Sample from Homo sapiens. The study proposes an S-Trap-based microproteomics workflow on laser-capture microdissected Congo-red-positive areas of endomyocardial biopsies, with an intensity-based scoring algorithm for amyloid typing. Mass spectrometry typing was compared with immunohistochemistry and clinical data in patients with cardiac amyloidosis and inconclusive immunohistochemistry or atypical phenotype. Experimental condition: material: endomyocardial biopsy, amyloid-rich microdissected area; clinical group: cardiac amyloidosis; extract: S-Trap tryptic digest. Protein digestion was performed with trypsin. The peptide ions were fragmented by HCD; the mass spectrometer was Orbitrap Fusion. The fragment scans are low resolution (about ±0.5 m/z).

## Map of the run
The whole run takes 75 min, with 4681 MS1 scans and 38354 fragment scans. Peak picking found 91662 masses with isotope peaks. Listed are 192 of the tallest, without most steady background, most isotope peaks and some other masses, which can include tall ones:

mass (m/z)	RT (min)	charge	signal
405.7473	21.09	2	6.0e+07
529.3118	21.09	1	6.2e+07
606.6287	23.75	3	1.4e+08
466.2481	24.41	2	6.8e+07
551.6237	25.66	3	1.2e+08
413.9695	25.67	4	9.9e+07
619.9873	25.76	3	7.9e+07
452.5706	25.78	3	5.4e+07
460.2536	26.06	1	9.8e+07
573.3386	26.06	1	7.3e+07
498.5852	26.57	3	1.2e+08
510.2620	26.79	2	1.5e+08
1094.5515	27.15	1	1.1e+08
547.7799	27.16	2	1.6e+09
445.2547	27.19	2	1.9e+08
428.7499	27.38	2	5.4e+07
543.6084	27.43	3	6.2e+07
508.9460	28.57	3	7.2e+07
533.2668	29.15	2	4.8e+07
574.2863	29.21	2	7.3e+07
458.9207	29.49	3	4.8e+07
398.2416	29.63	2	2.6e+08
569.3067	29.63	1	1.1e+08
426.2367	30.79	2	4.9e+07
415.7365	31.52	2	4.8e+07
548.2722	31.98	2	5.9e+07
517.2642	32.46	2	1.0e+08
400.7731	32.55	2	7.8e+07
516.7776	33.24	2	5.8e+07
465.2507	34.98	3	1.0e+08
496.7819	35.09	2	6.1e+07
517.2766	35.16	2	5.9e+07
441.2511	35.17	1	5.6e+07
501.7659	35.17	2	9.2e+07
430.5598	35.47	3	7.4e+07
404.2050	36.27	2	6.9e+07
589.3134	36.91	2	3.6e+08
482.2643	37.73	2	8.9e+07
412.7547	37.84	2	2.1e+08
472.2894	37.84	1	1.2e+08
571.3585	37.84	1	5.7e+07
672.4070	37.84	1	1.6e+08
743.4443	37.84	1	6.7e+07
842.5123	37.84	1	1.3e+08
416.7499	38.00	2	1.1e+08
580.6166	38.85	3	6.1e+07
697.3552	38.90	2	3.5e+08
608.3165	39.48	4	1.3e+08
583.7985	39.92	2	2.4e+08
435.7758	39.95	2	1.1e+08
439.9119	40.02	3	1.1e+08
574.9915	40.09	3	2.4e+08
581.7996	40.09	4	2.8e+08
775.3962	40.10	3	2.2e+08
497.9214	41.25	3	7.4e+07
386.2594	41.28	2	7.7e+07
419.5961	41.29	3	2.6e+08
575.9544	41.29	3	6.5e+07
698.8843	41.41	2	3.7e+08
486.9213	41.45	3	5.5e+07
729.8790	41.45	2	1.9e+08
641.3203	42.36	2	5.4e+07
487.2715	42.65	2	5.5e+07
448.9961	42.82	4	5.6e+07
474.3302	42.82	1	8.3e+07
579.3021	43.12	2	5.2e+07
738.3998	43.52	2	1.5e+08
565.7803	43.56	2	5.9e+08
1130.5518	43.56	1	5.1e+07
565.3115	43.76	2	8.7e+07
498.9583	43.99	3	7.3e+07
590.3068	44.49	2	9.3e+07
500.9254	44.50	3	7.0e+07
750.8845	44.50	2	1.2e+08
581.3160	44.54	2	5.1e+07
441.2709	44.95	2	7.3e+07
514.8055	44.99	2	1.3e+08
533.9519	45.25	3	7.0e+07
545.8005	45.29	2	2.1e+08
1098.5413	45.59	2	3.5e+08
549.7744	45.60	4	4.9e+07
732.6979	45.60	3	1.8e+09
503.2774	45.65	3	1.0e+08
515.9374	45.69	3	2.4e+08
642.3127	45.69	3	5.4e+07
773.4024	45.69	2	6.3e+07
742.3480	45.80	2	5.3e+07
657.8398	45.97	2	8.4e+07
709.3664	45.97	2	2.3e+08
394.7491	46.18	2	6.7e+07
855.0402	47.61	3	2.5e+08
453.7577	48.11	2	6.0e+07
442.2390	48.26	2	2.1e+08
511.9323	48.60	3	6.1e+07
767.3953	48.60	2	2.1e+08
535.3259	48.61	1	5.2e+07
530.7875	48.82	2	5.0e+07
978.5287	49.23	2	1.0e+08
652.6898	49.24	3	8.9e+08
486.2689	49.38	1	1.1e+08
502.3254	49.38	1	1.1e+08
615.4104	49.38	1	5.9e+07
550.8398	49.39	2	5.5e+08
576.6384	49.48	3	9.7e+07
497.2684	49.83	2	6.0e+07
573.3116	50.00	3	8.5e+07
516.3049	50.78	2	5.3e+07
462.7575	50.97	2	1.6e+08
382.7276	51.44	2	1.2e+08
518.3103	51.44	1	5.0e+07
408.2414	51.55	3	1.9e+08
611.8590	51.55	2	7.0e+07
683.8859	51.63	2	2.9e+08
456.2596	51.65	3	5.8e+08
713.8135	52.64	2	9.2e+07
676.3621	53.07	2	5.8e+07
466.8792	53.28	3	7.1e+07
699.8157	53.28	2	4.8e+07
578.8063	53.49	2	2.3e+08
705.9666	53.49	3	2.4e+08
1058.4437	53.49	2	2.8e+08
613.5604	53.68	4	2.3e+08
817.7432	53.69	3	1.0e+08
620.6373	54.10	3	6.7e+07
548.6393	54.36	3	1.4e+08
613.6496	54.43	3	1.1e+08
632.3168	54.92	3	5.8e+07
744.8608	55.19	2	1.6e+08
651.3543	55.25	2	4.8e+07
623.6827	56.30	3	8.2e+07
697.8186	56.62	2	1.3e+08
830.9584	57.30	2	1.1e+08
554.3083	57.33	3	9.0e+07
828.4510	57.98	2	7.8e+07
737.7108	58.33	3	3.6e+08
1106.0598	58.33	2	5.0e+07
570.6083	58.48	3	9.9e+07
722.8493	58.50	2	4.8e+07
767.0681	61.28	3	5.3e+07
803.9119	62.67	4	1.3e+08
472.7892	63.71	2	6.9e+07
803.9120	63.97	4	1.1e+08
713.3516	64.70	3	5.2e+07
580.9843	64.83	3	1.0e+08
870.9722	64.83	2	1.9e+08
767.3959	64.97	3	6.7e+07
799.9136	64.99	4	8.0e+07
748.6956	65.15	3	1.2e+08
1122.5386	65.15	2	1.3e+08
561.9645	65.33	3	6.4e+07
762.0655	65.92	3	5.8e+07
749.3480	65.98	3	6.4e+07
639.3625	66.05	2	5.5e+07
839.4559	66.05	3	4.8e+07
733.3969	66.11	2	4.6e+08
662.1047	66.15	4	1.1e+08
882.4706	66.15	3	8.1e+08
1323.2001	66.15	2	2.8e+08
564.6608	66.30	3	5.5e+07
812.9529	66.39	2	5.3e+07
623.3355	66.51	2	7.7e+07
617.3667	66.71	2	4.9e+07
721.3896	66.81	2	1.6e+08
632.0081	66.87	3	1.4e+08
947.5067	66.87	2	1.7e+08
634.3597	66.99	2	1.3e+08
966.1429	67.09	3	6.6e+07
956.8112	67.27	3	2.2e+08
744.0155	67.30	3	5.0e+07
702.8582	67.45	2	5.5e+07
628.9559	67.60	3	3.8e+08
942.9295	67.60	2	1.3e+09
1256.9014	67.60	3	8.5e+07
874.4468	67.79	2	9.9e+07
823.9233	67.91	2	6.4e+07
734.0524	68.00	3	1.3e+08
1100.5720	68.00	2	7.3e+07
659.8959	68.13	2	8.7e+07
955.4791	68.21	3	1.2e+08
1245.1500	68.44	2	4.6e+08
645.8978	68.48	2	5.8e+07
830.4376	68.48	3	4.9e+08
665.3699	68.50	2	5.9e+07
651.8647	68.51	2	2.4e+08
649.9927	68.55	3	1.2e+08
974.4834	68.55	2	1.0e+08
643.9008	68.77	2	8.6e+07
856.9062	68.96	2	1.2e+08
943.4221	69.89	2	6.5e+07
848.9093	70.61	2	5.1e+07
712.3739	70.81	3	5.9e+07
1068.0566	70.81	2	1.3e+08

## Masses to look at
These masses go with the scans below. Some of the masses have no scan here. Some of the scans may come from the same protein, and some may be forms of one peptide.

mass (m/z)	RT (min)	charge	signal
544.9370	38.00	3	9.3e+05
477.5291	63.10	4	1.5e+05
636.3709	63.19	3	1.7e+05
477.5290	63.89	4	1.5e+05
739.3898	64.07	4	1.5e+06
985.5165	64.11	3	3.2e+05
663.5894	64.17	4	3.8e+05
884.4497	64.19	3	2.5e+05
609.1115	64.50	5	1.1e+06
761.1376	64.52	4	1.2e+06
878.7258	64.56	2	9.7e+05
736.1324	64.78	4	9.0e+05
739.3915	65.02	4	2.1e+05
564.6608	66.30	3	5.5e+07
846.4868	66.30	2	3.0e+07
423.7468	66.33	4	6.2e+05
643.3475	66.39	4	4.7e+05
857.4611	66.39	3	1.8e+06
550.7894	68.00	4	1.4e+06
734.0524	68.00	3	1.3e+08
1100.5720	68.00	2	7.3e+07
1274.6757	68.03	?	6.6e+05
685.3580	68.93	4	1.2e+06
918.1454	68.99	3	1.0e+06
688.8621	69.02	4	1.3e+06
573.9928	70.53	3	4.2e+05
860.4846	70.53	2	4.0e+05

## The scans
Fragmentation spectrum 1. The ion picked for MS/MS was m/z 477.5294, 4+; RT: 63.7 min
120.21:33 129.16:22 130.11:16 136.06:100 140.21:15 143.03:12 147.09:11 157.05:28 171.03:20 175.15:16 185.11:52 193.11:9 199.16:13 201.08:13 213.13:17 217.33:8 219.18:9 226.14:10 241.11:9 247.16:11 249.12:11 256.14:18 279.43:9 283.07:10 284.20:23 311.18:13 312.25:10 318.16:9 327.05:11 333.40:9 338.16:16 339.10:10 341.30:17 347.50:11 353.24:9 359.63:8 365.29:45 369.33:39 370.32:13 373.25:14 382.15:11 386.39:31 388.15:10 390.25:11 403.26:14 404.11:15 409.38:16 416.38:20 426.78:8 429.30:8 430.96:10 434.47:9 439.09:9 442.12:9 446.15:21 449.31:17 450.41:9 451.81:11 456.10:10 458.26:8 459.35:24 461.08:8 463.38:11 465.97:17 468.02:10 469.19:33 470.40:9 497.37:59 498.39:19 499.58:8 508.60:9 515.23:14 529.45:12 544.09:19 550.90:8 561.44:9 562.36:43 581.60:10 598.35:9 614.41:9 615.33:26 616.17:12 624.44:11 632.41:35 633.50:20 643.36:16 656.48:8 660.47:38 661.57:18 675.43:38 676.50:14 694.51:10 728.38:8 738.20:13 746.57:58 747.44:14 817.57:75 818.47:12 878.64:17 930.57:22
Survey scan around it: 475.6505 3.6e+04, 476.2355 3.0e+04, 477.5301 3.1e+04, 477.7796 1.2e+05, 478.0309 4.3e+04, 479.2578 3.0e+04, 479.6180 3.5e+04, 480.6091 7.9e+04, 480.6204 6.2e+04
Best match: RVIQYFAVIAAIGDRSK 0.99
Fragment assignments:
* 147.09 = y1
* 390.25 = y3
* 562.36 = y5
* 675.43 = y6
* 746.57 = y7
* 817.57 = y8
* 409.38 = y8^2
* 930.57 = y9
* 465.97 = y9^2
* 550.90 = y11^2
* 624.44 = y12^2
* 256.14 = b2
* 369.33 = b3
* 185.11 = b3^2
* 497.37 = b4
* 660.47 = b5
* 878.64 = b7
* 581.60 = b10^2
* 373.25 = y3-NH3
* 341.30 = a3
* 632.41 = a5
* 120.21 = F immonium
* 136.06 = Y immonium
* 370.32 = b3 M+1
* 498.39 = b4 M+1
* 661.57 = b5 M+1
* 676.50 = y6 M+1
* 747.44 = y7 M+1
* 818.47 = y8 M+1

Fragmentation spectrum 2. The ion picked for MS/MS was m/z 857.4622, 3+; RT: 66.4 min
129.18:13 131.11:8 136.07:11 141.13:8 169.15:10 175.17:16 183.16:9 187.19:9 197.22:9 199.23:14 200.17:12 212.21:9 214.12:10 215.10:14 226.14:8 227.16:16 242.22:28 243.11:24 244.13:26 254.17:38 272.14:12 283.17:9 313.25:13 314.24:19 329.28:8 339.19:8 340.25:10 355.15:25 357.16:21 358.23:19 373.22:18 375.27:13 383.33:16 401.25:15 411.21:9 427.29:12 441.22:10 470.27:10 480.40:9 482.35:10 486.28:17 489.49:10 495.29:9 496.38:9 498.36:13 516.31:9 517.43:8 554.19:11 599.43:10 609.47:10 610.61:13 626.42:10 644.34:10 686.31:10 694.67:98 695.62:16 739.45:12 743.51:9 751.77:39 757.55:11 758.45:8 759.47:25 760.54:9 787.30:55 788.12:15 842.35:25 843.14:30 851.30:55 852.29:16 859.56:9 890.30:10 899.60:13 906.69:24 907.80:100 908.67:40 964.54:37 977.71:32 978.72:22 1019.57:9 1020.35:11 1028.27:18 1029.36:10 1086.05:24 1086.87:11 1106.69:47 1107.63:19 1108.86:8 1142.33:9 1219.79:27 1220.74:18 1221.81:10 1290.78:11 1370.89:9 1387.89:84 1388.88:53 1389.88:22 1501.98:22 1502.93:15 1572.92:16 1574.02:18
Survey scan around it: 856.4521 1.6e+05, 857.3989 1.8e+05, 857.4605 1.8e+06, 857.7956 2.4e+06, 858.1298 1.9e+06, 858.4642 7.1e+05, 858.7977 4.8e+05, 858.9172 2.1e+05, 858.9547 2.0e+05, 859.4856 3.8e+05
Best match: GTLEDQIIQANPALEAFGNAK(+14.02)TVR 0.90
Fragment assignments:
* 175.17 = y1
* 375.27 = y3
* 759.47 = y7
* 977.71 = y9
* 489.49 = y9^2
* 1106.69 = y10
* 1219.79 = y11
* 610.61 = y11^2
* 1290.78 = y12
* 1387.89 = y13
* 694.67 = y13^2
* 1501.98 = y14
* 751.77 = y14^2
* 1572.92 = y15
* 787.30 = y15^2
* 851.30 = y16^2
* 907.80 = y17^2
* 1028.27 = y19^2
* 401.25 = b4
* 516.31 = b5
* 644.34 = b6
* 757.55 = b7
* 1370.89 = y13-NH3
* 141.13 = b2-H2O
* 254.17 = b3-H2O
* 383.33 = b4-H2O
* 498.36 = b5-H2O
* 626.42 = b6-H2O
* 739.45 = b7-H2O
* 131.11 = a2
* 906.69 = y8 or b17^2
* 760.54 = y7 M+1
* 978.72 = y9 M+1
* 1107.63 = y10 M+1
* 1220.74 = y11 M+1
* 1388.88 = y13 M+1
* 1502.93 = y14 M+1
* 1574.02 = y15 M+1

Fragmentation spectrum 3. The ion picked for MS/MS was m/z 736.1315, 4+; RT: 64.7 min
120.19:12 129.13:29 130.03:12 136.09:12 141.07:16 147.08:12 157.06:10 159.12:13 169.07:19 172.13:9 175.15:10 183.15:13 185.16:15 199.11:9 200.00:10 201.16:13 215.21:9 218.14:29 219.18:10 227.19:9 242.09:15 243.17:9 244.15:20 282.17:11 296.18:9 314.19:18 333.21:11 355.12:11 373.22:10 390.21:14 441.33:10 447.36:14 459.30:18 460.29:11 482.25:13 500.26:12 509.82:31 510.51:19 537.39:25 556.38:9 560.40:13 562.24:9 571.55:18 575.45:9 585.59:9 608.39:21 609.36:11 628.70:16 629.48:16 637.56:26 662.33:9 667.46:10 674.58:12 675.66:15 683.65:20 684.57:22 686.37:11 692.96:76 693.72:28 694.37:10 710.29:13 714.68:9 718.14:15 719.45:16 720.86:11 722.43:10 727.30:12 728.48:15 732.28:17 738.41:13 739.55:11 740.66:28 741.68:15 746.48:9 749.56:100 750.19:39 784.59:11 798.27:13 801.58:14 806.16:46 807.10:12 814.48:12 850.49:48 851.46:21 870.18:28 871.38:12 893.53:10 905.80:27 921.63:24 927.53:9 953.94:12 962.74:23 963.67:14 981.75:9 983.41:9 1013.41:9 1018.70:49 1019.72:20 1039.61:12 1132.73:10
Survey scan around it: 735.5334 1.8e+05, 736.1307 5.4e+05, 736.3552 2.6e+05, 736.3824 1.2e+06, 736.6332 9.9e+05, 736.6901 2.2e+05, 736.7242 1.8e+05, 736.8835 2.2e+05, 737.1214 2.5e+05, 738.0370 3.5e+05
Best match: KDQSPGKGTLEDQIIQANPALEAFGN(+0.98)AK 0.98
Fragment assignments:
* 147.08 = y1
* 218.14 = y2
* 333.21 = y3
* 390.21 = y4
* 537.39 = y5
* 608.39 = y6
* 850.49 = y8
* 921.63 = y9
* 1018.70 = y10
* 509.82 = y10^2
* 1132.73 = y11
* 244.15 = b2
* 459.30 = b4
* 556.38 = b5
* 571.55 = b11^2
* 692.96 = b13^2
* 749.56 = b14^2
* 806.16 = b15^2
* 870.18 = b16^2
* 905.80 = b17^2
* 962.74 = b18^2
* 227.19 = b2-NH3
* 120.19 = F immonium
* 609.36 = y6 M+1
* 851.46 = y8 M+1
* 1019.72 = y10 M+1

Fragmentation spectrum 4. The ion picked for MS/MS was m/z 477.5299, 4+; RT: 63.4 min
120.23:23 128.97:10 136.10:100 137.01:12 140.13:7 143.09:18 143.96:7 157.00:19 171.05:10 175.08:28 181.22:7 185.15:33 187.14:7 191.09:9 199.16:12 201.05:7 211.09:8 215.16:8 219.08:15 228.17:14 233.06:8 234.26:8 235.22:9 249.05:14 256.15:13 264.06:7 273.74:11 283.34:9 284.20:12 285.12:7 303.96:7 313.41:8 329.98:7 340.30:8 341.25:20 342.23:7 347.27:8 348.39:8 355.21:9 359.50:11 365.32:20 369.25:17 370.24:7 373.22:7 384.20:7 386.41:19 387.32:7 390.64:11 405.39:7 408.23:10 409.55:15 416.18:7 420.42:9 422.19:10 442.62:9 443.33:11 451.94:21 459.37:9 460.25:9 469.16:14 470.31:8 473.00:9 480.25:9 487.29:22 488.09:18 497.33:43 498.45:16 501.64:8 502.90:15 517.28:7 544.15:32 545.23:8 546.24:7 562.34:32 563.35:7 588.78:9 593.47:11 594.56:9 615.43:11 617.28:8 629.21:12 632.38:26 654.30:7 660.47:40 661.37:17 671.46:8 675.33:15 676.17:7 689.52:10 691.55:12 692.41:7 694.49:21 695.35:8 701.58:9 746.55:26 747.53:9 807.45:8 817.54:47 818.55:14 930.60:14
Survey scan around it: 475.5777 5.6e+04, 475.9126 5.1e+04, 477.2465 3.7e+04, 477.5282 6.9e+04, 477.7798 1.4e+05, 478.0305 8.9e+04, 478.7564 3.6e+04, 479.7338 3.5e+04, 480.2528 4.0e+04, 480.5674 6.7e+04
The same precursor as scan 1 and at about the same time. Recurring here: that scan's b4, b5, y5, y6, y7, y8, y8^2 and y9.
Best match: RVIQYFAVIAAIGDRSK 0.99
Fragment assignments:
* 562.34 = y5
* 675.33 = y6
* 746.55 = y7
* 817.54 = y8
* 409.55 = y8^2
* 930.60 = y9
* 256.15 = b2
* 369.25 = b3
* 185.15 = b3^2
* 497.33 = b4
* 660.47 = b5
* 807.45 = b6
* 373.22 = y3-NH3
* 487.29 = y4-H2O
* 632.38 = a5
* 136.10 = Y immonium
* 498.45 = b4 M+1
* 563.35 = y5 M+1
* 661.37 = b5 M+1
* 676.17 = y6 M+1
* 747.53 = y7 M+1
* 818.55 = y8 M+1

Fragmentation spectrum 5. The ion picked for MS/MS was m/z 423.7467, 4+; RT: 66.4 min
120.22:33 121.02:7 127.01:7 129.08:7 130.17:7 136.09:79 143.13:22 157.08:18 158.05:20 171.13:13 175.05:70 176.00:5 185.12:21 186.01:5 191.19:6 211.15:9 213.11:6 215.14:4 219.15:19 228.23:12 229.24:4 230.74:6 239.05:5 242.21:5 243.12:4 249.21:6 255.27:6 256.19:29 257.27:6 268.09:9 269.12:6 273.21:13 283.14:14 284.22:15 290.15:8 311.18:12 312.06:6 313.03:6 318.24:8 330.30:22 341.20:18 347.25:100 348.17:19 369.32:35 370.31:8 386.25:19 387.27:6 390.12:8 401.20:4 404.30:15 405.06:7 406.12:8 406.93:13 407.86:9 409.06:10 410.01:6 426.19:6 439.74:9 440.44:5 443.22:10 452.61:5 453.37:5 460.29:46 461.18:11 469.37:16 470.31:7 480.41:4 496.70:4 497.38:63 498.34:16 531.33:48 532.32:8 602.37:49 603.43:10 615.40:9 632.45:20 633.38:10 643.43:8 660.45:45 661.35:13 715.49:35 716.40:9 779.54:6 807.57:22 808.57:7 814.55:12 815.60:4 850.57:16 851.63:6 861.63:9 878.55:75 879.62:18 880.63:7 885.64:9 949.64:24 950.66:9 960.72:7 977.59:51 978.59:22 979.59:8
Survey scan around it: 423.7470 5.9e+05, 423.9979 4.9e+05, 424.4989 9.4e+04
Compared with scan 1, this peptide measures about 215.13 Da lighter. Recurring here: that scan's b2, b3, b3^2, b4, b5 and b7. Moved by the same mass: scan 1's y3 to 175.05 (y1 here), y5 to 347.25 (y3 here), y6 to 460.29 (y4 here), y7 to 531.33 (y5 here), y8 to 602.37 (y6 here).
Best match: RVIQYFAVIAAIGDR 0.99
Fragment assignments:
* 175.05 = y1
* 290.15 = y2
* 347.25 = y3
* 460.29 = y4
* 531.33 = y5
* 602.37 = y6
* 715.49 = y7
* 814.55 = y8
* 885.64 = y9
* 256.19 = b2
* 369.32 = b3
* 185.12 = b3^2
* 497.38 = b4
* 249.21 = b4^2
* 660.45 = b5
* 807.57 = b6
* 404.30 = b6^2
* 878.55 = b7
* 439.74 = b7^2
* 977.59 = b8
* 273.21 = y2-NH3
* 643.43 = b5-NH3
* 228.23 = a2
* 469.37 = a4
* 632.45 = a5
* 779.54 = a6
* 443.22 = y9^2 or y4-NH3
* 120.22 = F immonium
* 136.09 = Y immonium
* 370.31 = b3 M+1
* 461.18 = y4 M+1
* 498.34 = b4 M+1
* 532.32 = y5 M+1
* 603.43 = y6 M+1
* 661.35 = b5 M+1
* 716.40 = y7 M+1
* 808.57 = b6 M+1
* 815.60 = y8 M+1
* 879.62 = b7 M+1
* 978.59 = b8 M+1

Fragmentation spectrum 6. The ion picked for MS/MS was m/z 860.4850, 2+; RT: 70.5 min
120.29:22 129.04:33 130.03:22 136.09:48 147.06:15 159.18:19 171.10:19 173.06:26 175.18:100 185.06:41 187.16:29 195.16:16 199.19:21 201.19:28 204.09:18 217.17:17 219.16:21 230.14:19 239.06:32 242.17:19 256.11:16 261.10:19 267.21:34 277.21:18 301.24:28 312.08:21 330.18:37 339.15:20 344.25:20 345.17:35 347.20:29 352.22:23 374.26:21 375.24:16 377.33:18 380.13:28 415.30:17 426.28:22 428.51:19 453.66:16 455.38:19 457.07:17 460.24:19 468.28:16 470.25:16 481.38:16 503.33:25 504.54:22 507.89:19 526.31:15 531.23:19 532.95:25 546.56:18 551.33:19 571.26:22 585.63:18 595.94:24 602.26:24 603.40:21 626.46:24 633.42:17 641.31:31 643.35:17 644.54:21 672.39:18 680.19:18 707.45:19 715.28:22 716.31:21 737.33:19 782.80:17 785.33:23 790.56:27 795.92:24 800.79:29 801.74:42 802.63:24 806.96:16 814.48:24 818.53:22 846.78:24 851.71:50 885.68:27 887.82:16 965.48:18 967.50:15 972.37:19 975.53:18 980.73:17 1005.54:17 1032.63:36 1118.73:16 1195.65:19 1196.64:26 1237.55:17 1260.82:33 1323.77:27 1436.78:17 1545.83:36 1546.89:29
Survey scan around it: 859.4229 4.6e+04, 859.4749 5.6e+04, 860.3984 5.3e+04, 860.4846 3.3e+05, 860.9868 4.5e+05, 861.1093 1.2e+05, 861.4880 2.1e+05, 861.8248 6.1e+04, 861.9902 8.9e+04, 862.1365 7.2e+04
Against scan 5, the neutral mass is about 28.00 Da heavier. Shared peaks include that scan's y1, y3, y4, y5, y6, y8 and y9. Shifted by that mass: scan 5's b8 to 1005.54.
Best match: (+27.99)-RVIQYFAVIAAIGDR 0.85
Fragment assignments:
* 175.18 = y1
* 347.20 = y3
* 460.24 = y4
* 531.23 = y5
* 602.26 = y6
* 814.48 = y8
* 885.68 = y9
* 1032.63 = y10
* 1195.65 = y11
* 1323.77 = y12
* 1436.78 = y13
* 185.06 = b1
* 1005.54 = b8
* 1118.73 = b9
* 1260.82 = b11
* 1545.83 = b14
* 330.18 = y3-NH3
* 267.21 = b2-NH3
* 818.53 = b6-NH3
* 851.71 = prec-H2O^2
* 136.09 = Y immonium
* 1546.89 = b14 M+1

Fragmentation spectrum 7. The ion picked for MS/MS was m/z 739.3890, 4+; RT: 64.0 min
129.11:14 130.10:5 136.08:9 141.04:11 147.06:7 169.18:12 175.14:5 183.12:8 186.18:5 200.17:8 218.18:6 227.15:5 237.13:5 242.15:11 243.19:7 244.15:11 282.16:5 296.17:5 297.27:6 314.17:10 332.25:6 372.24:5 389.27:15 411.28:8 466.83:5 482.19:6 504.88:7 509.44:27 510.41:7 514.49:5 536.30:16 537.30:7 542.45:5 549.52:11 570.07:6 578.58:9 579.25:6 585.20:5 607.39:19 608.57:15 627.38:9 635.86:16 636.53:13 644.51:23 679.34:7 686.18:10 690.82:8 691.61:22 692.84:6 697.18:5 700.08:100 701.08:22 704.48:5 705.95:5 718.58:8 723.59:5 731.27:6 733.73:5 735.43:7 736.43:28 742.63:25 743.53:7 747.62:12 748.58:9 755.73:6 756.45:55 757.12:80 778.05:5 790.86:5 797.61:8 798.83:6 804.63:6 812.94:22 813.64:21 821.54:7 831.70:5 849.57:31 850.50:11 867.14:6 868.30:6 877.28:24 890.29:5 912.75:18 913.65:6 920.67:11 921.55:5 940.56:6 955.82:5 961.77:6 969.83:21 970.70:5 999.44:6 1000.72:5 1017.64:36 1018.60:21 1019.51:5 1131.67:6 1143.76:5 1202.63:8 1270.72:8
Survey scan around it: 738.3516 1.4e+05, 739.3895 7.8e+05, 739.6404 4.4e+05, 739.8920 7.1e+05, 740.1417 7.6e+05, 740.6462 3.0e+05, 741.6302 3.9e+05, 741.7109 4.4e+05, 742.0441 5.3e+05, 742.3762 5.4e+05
Best match: unassigned

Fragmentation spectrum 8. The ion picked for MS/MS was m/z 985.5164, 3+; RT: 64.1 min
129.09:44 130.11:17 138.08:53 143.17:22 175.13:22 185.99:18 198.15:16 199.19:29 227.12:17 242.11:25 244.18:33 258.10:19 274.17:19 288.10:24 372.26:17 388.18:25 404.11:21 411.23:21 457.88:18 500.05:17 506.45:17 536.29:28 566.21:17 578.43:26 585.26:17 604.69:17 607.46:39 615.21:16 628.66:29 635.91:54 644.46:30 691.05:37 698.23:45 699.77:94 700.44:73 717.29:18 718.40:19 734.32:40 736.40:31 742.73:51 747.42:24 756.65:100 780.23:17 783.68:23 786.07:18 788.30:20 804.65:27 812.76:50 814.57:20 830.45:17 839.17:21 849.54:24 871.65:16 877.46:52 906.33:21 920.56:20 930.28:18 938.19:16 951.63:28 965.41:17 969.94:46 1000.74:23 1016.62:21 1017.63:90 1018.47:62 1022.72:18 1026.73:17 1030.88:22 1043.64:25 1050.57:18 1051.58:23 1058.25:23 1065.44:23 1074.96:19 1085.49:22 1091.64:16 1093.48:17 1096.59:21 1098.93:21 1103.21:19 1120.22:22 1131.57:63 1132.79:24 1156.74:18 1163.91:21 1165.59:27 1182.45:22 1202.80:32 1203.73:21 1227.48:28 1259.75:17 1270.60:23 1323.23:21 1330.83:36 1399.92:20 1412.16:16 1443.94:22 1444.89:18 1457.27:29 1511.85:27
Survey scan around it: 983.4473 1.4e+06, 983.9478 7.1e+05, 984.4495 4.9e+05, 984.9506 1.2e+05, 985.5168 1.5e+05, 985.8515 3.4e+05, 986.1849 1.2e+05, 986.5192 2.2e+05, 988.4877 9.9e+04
Best match: none found

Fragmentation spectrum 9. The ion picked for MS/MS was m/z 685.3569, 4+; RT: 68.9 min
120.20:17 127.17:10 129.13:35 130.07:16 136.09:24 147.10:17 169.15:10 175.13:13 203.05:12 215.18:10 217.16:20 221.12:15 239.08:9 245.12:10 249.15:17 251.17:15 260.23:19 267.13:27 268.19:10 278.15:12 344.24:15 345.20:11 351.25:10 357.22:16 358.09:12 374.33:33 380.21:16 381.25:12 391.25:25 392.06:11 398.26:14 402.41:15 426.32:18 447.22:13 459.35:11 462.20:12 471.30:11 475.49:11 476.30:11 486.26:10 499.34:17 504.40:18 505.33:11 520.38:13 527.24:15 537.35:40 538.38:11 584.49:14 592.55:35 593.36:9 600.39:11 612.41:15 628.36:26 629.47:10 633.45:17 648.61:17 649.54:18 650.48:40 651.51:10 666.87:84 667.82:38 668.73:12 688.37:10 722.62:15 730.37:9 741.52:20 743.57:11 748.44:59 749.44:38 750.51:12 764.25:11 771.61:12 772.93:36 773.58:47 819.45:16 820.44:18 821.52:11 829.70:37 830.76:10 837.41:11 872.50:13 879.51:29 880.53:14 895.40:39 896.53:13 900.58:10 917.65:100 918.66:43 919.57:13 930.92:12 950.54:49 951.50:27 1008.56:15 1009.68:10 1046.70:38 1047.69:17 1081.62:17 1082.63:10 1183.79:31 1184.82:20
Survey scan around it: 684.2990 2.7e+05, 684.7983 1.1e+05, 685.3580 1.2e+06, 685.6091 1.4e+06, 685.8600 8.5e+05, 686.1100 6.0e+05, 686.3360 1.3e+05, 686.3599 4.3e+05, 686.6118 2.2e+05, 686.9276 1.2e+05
Best match: FDKIEDMAMLTFLHEPAVLYNLK 0.99
Fragment assignments:
* 147.10 = y1
* 260.23 = y2
* 374.33 = y3
* 537.35 = y4
* 650.48 = y5
* 917.65 = y8
* 1046.70 = y9
* 1183.79 = y10
* 592.55 = y10^2
* 722.62 = y12^2
* 772.93 = y13^2
* 829.70 = y14^2
* 895.40 = y15^2
* 391.25 = b3
* 504.40 = b4
* 633.45 = b5
* 748.44 = b6
* 879.51 = b7
* 950.54 = b8
* 1081.62 = b9
* 648.61 = b11^2
* 129.13 = y1-H2O
* 520.38 = y4-NH3
* 900.58 = y8-NH3
* 120.20 = F immonium
* 136.09 = Y immonium
* 538.38 = y4 M+1
* 651.51 = y5 M+1
* 880.53 = b7 M+1
* 918.66 = y8 M+1
* 951.50 = b8 M+1
* 1047.69 = y9 M+1
* 1082.63 = b9 M+1
* 1184.82 = y10 M+1

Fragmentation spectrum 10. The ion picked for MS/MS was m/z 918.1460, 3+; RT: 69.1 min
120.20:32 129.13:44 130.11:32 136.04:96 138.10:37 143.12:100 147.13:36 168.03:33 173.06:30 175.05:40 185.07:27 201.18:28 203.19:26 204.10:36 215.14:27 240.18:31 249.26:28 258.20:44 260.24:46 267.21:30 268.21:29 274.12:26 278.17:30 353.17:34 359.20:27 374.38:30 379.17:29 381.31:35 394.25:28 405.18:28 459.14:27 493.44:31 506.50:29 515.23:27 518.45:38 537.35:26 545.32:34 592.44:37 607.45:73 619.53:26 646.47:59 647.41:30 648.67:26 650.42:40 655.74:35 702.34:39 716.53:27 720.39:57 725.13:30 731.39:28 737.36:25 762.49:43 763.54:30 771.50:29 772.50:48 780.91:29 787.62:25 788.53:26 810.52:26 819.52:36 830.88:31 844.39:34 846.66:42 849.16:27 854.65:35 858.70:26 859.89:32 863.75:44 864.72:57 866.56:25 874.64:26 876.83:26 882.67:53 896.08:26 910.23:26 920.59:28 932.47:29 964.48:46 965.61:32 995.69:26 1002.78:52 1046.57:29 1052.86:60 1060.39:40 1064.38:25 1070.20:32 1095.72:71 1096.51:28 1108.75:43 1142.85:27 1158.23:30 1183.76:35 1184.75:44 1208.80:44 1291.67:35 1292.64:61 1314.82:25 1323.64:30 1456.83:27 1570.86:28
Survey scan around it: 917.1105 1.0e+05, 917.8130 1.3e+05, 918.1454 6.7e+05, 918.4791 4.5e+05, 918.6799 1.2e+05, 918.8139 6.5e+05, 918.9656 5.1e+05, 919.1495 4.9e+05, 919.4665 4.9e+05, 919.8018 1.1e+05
Best match: no reliable match

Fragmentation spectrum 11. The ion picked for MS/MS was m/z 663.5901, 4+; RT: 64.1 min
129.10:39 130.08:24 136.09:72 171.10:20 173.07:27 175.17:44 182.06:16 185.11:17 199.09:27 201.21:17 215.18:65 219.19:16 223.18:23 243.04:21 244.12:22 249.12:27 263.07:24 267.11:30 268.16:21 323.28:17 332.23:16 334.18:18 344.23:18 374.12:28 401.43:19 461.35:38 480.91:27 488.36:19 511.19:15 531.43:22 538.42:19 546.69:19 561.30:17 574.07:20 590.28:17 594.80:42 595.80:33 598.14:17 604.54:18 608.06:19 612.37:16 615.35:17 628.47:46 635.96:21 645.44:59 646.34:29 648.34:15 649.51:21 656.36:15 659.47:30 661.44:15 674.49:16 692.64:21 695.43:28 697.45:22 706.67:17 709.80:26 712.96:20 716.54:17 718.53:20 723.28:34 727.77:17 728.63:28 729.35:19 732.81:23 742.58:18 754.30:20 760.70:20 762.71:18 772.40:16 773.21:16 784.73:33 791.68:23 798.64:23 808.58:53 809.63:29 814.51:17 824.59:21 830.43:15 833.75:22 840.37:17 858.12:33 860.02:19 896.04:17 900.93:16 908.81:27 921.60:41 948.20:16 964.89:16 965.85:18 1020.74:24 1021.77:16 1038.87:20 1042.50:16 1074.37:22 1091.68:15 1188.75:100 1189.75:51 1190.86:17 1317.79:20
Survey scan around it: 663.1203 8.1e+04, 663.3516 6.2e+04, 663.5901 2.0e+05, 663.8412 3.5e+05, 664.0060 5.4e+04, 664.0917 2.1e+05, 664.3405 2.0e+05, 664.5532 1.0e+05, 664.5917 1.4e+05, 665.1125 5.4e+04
Best match: IEDM(+15.99)AM(+15.99)LTFLHEPAVLYNLKDR 0.99
Fragment assignments:
* 175.17 = y1
* 531.43 = y4
* 645.44 = y5
* 323.28 = y5^2
* 808.58 = y6
* 921.60 = y7
* 461.35 = y7^2
* 1020.74 = y8
* 1091.68 = y9
* 1188.75 = y10
* 1317.79 = y11
* 784.73 = y13^2
* 858.12 = y14^2
* 908.81 = y15^2
* 1038.87 = y17^2
* 1074.37 = y18^2
* 723.28 = b6
* 215.18 = a2
* 136.09 = Y immonium
* 646.34 = y5 M+1
* 809.63 = y6 M+1
* 1021.77 = y8 M+1
* 1189.75 = y10 M+1

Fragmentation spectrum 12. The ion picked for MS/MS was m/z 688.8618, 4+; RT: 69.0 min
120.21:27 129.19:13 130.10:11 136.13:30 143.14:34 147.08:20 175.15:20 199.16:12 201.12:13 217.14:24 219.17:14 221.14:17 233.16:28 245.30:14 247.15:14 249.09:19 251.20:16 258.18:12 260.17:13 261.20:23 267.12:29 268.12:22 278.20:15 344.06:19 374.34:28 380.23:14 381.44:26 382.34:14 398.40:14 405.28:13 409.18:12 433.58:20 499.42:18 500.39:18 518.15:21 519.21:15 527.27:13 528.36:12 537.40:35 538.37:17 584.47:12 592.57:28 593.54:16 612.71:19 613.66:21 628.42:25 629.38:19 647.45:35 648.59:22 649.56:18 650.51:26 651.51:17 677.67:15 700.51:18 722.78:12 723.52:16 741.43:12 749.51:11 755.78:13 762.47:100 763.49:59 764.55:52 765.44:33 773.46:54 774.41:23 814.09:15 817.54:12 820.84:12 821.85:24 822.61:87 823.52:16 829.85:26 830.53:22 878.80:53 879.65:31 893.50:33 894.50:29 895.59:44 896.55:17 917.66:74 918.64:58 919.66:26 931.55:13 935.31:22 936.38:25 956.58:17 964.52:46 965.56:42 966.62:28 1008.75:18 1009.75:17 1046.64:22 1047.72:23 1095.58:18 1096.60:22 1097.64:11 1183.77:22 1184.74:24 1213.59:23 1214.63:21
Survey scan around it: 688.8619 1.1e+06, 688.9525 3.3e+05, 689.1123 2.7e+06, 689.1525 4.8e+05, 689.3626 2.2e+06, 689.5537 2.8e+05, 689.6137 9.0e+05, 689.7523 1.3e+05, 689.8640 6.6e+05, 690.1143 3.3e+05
Best match: unknown

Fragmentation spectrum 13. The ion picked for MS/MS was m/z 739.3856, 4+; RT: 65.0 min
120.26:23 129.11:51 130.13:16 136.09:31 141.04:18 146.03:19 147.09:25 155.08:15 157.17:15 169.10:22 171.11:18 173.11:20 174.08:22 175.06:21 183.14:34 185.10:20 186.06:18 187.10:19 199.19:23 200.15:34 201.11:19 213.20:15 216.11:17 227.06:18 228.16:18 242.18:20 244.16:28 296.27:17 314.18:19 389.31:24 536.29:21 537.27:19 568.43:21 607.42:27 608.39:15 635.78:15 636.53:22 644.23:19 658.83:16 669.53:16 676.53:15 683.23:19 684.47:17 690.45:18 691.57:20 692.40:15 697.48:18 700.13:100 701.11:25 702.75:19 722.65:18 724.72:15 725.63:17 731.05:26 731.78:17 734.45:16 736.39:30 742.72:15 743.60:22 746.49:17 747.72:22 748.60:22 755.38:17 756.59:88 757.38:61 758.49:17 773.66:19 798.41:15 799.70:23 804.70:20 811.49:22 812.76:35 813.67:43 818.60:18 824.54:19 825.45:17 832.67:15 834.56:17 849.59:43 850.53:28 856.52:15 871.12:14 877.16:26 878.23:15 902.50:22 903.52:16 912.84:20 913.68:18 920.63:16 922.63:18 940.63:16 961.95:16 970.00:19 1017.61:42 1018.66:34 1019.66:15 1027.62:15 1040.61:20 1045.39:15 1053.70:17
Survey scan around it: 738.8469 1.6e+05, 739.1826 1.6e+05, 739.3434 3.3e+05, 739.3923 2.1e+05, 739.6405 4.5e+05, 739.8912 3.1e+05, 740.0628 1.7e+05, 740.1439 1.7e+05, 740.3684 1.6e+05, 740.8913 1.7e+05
Best match: no confident match

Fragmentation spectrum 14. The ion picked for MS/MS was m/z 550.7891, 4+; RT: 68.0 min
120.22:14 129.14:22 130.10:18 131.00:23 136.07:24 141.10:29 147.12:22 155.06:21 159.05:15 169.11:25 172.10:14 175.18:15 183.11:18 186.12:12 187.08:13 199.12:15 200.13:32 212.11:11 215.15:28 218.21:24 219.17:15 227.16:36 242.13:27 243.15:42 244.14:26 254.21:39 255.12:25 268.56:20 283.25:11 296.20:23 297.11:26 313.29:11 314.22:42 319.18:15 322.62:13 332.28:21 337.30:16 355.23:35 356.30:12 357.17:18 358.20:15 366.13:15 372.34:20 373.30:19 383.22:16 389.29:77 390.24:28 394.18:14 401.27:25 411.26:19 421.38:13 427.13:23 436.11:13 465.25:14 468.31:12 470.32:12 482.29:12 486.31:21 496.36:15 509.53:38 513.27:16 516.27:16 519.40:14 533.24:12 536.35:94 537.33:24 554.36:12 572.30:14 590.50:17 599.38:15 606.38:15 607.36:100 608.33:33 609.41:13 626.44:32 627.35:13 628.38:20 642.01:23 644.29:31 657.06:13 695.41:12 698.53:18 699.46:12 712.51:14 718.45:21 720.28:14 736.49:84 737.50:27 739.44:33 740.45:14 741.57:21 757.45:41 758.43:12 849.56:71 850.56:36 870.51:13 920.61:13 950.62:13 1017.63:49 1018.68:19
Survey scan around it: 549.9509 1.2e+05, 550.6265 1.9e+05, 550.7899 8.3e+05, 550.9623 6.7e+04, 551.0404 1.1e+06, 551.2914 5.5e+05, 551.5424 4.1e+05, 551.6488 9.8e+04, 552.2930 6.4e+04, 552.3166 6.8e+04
Compared with scan 2, this peptide measures about 370.24 Da lighter. The peaks in common include scan 2's b4, b5, b6 and b7. Moved by the same mass: that scan's y7 to 389.29 (y4 here), y9 to 607.36 (y6 here), y10 to 736.49 (y7 here), y11 to 849.56 (y8 here), y12 to 920.61 (y9 here).
Best match: GTLEDQIIQANPALEAFGNAK 0.99
Fragment assignments:
* 147.12 = y1
* 218.21 = y2
* 332.28 = y3
* 389.29 = y4
* 536.35 = y5
* 607.36 = y6
* 736.49 = y7
* 849.56 = y8
* 920.61 = y9
* 1017.63 = y10
* 509.53 = y10^2
* 159.05 = b2
* 401.27 = b4
* 516.27 = b5
* 644.29 = b6
* 757.45 = b7
* 870.51 = b8
* 129.14 = y1-H2O
* 200.13 = y2-H2O
* 314.22 = y3-H2O
* 718.45 = y7-H2O
* 141.10 = b2-H2O
* 254.21 = b3-H2O
* 383.22 = b4-H2O
* 739.44 = b7-H2O
* 120.22 = F immonium
* 390.24 = y4 M+1
* 537.33 = y5 M+1
* 608.33 = y6 M+1
* 737.50 = y7 M+1
* 758.43 = b7 M+1
* 850.56 = y8 M+1
* 1018.68 = y10 M+1

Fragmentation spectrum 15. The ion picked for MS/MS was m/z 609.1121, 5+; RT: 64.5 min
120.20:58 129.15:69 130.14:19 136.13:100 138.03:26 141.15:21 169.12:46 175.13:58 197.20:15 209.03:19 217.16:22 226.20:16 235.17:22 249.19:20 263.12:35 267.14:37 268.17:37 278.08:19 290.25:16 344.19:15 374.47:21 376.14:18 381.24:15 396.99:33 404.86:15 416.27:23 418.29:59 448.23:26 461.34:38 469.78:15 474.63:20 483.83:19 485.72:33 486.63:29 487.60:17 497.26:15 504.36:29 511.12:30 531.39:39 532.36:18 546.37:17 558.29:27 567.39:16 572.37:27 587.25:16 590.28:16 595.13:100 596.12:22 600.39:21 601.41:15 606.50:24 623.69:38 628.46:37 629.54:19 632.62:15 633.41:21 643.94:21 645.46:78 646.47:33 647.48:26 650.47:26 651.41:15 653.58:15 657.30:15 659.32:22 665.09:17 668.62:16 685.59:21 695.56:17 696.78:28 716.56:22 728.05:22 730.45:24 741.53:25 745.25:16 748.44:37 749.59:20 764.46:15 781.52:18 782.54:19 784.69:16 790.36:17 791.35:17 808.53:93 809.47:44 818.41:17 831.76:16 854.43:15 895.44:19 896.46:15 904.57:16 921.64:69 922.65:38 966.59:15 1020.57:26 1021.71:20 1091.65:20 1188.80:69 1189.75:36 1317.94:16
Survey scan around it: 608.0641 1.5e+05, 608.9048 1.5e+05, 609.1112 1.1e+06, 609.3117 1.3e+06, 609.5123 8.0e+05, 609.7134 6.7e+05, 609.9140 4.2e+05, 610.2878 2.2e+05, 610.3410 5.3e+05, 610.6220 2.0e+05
Against scan 11, the neutral mass is about 390.19 Da heavier. Recurring here: that scan's y5, y6, y7, y7^2, y8, y9, y10 and y13^2.
Best match: FDKIEDM(+15.99)AM(+15.99)LTFLHEPAVLYNLKDR 0.99
Fragment assignments:
* 175.13 = y1
* 290.25 = y2
* 418.29 = y3
* 531.39 = y4
* 645.46 = y5
* 808.53 = y6
* 404.86 = y6^2
* 921.64 = y7
* 461.34 = y7^2
* 1020.57 = y8
* 511.12 = y8^2
* 1091.65 = y9
* 546.37 = y9^2
* 1188.80 = y10
* 595.13 = y10^2
* 728.05 = y12^2
* 485.72 = y12^3
* 784.69 = y13^2
* 263.12 = b2
* 504.36 = b4
* 633.41 = b5
* 748.44 = b6
* 895.44 = b7
* 448.23 = b7^2
* 966.59 = b8
* 483.83 = b8^2
* 628.46 = y5-NH3
* 904.57 = y7-NH3
* 730.45 = b6-H2O
* 235.17 = a2
* 1317.94 = y11 or y22-NH3^2
* 120.20 = F immonium
* 136.13 = Y immonium
* 532.36 = y4 M+1
* 629.54 = y5-NH3 M+1
* 646.47 = y5 M+1
* 749.59 = b6 M+1
* 809.47 = y6 M+1
* 922.65 = y7 M+1
* 1021.71 = y8 M+1
* 1189.75 = y10 M+1

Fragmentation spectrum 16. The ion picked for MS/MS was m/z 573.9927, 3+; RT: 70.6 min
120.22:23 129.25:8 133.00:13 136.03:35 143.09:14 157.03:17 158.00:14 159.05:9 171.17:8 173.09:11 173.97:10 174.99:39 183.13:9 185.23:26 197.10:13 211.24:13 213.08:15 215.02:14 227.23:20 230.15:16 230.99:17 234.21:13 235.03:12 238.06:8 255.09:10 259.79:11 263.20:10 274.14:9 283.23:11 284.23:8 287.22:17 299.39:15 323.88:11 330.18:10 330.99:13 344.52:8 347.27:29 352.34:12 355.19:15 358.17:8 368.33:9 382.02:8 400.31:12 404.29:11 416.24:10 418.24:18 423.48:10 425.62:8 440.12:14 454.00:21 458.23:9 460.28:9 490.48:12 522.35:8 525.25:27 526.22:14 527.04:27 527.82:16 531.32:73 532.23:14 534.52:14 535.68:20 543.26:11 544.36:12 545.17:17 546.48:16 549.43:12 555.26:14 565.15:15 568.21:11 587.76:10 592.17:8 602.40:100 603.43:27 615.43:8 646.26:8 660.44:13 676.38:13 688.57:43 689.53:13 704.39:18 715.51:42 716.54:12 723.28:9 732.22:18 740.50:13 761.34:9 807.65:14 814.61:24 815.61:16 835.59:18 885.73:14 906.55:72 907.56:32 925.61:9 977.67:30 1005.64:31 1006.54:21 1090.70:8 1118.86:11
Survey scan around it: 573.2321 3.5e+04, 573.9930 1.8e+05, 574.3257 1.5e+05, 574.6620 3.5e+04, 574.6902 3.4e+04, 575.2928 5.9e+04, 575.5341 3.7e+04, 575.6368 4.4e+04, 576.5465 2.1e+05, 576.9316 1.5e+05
The same neutral mass as scan 6, in a different charge state and at about the same time. Recurring here: that scan's b1, b8, y3, y4, y5, y6 and y8.
Best match: (+27.99)-RVIQYFAVIAAIGDR 0.75
Fragment assignments:
* 347.27 = y3
* 460.28 = y4
* 531.32 = y5
* 602.40 = y6
* 715.51 = y7
* 814.61 = y8
* 185.23 = b1
* 688.57 = b5
* 835.59 = b6
* 906.55 = b7
* 454.00 = b7^2
* 1005.64 = b8
* 120.22 = F immonium
* 136.03 = Y immonium
* 532.23 = y5 M+1
* 603.43 = y6 M+1
* 689.53 = b5 M+1
* 716.54 = y7 M+1
* 815.61 = y8 M+1
* 907.56 = b7 M+1
* 1006.54 = b8 M+1

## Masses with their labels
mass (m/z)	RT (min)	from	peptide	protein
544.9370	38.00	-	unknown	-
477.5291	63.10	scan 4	RVIQYFAVIAAIGDRSK	MYH7
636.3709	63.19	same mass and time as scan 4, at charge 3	RVIQYFAVIAAIGDRSK	MYH7
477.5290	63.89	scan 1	RVIQYFAVIAAIGDRSK	MYH7
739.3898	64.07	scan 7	unknown	-
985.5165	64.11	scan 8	unknown	-
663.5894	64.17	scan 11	IEDM(+15.99)AM(+15.99)LTFLHEPAVLYNLKDR	MYH7
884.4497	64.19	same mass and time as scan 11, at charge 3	IEDM(+15.99)AM(+15.99)LTFLHEPAVLYNLKDR	MYH7
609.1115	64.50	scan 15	FDKIEDM(+15.99)AM(+15.99)LTFLHEPAVLYNLKDR	MYH7
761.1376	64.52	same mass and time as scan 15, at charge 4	FDKIEDM(+15.99)AM(+15.99)LTFLHEPAVLYNLKDR	MYH7
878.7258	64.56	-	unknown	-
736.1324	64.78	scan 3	KDQSPGKGTLEDQIIQANPALEAFGN(+0.98)AK	MYH7
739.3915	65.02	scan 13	unknown	-
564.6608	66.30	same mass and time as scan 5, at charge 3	RVIQYFAVIAAIGDR	MYH7
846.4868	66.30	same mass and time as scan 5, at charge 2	RVIQYFAVIAAIGDR	MYH7
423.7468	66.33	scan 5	RVIQYFAVIAAIGDR	MYH7
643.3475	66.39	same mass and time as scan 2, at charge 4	GTLEDQIIQANPALEAFGNAK(+14.02)TVR	MYH7 (or a close relative)
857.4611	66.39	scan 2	GTLEDQIIQANPALEAFGNAK(+14.02)TVR	MYH7 (or a close relative)
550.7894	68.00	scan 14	GTLEDQIIQANPALEAFGNAK	MYH7 (or a close relative)
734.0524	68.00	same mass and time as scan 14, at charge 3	GTLEDQIIQANPALEAFGNAK	MYH7 (or a close relative)
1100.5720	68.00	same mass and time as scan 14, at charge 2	GTLEDQIIQANPALEAFGNAK	MYH7 (or a close relative)
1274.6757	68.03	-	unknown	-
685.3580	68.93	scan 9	FDKIEDMAMLTFLHEPAVLYNLK	MYH7
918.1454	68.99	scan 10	unknown	-
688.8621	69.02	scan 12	unknown	-
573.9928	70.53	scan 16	(+27.99)-RVIQYFAVIAAIGDR (uncertain)	MYH7, if the peptide is right
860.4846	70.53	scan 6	(+27.99)-RVIQYFAVIAAIGDR	MYH7

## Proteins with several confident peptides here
- Scans 1, 2, 3, 4, 5, 6, 9, 11, 14 and 15: 8 peptides of Myosin-7 (MYH7, P12883). These scans cover residues 84-108 and 190-237 of its 1935 residues. 2 of the peptides could also come from a close relative. Scan 16 may belong here too.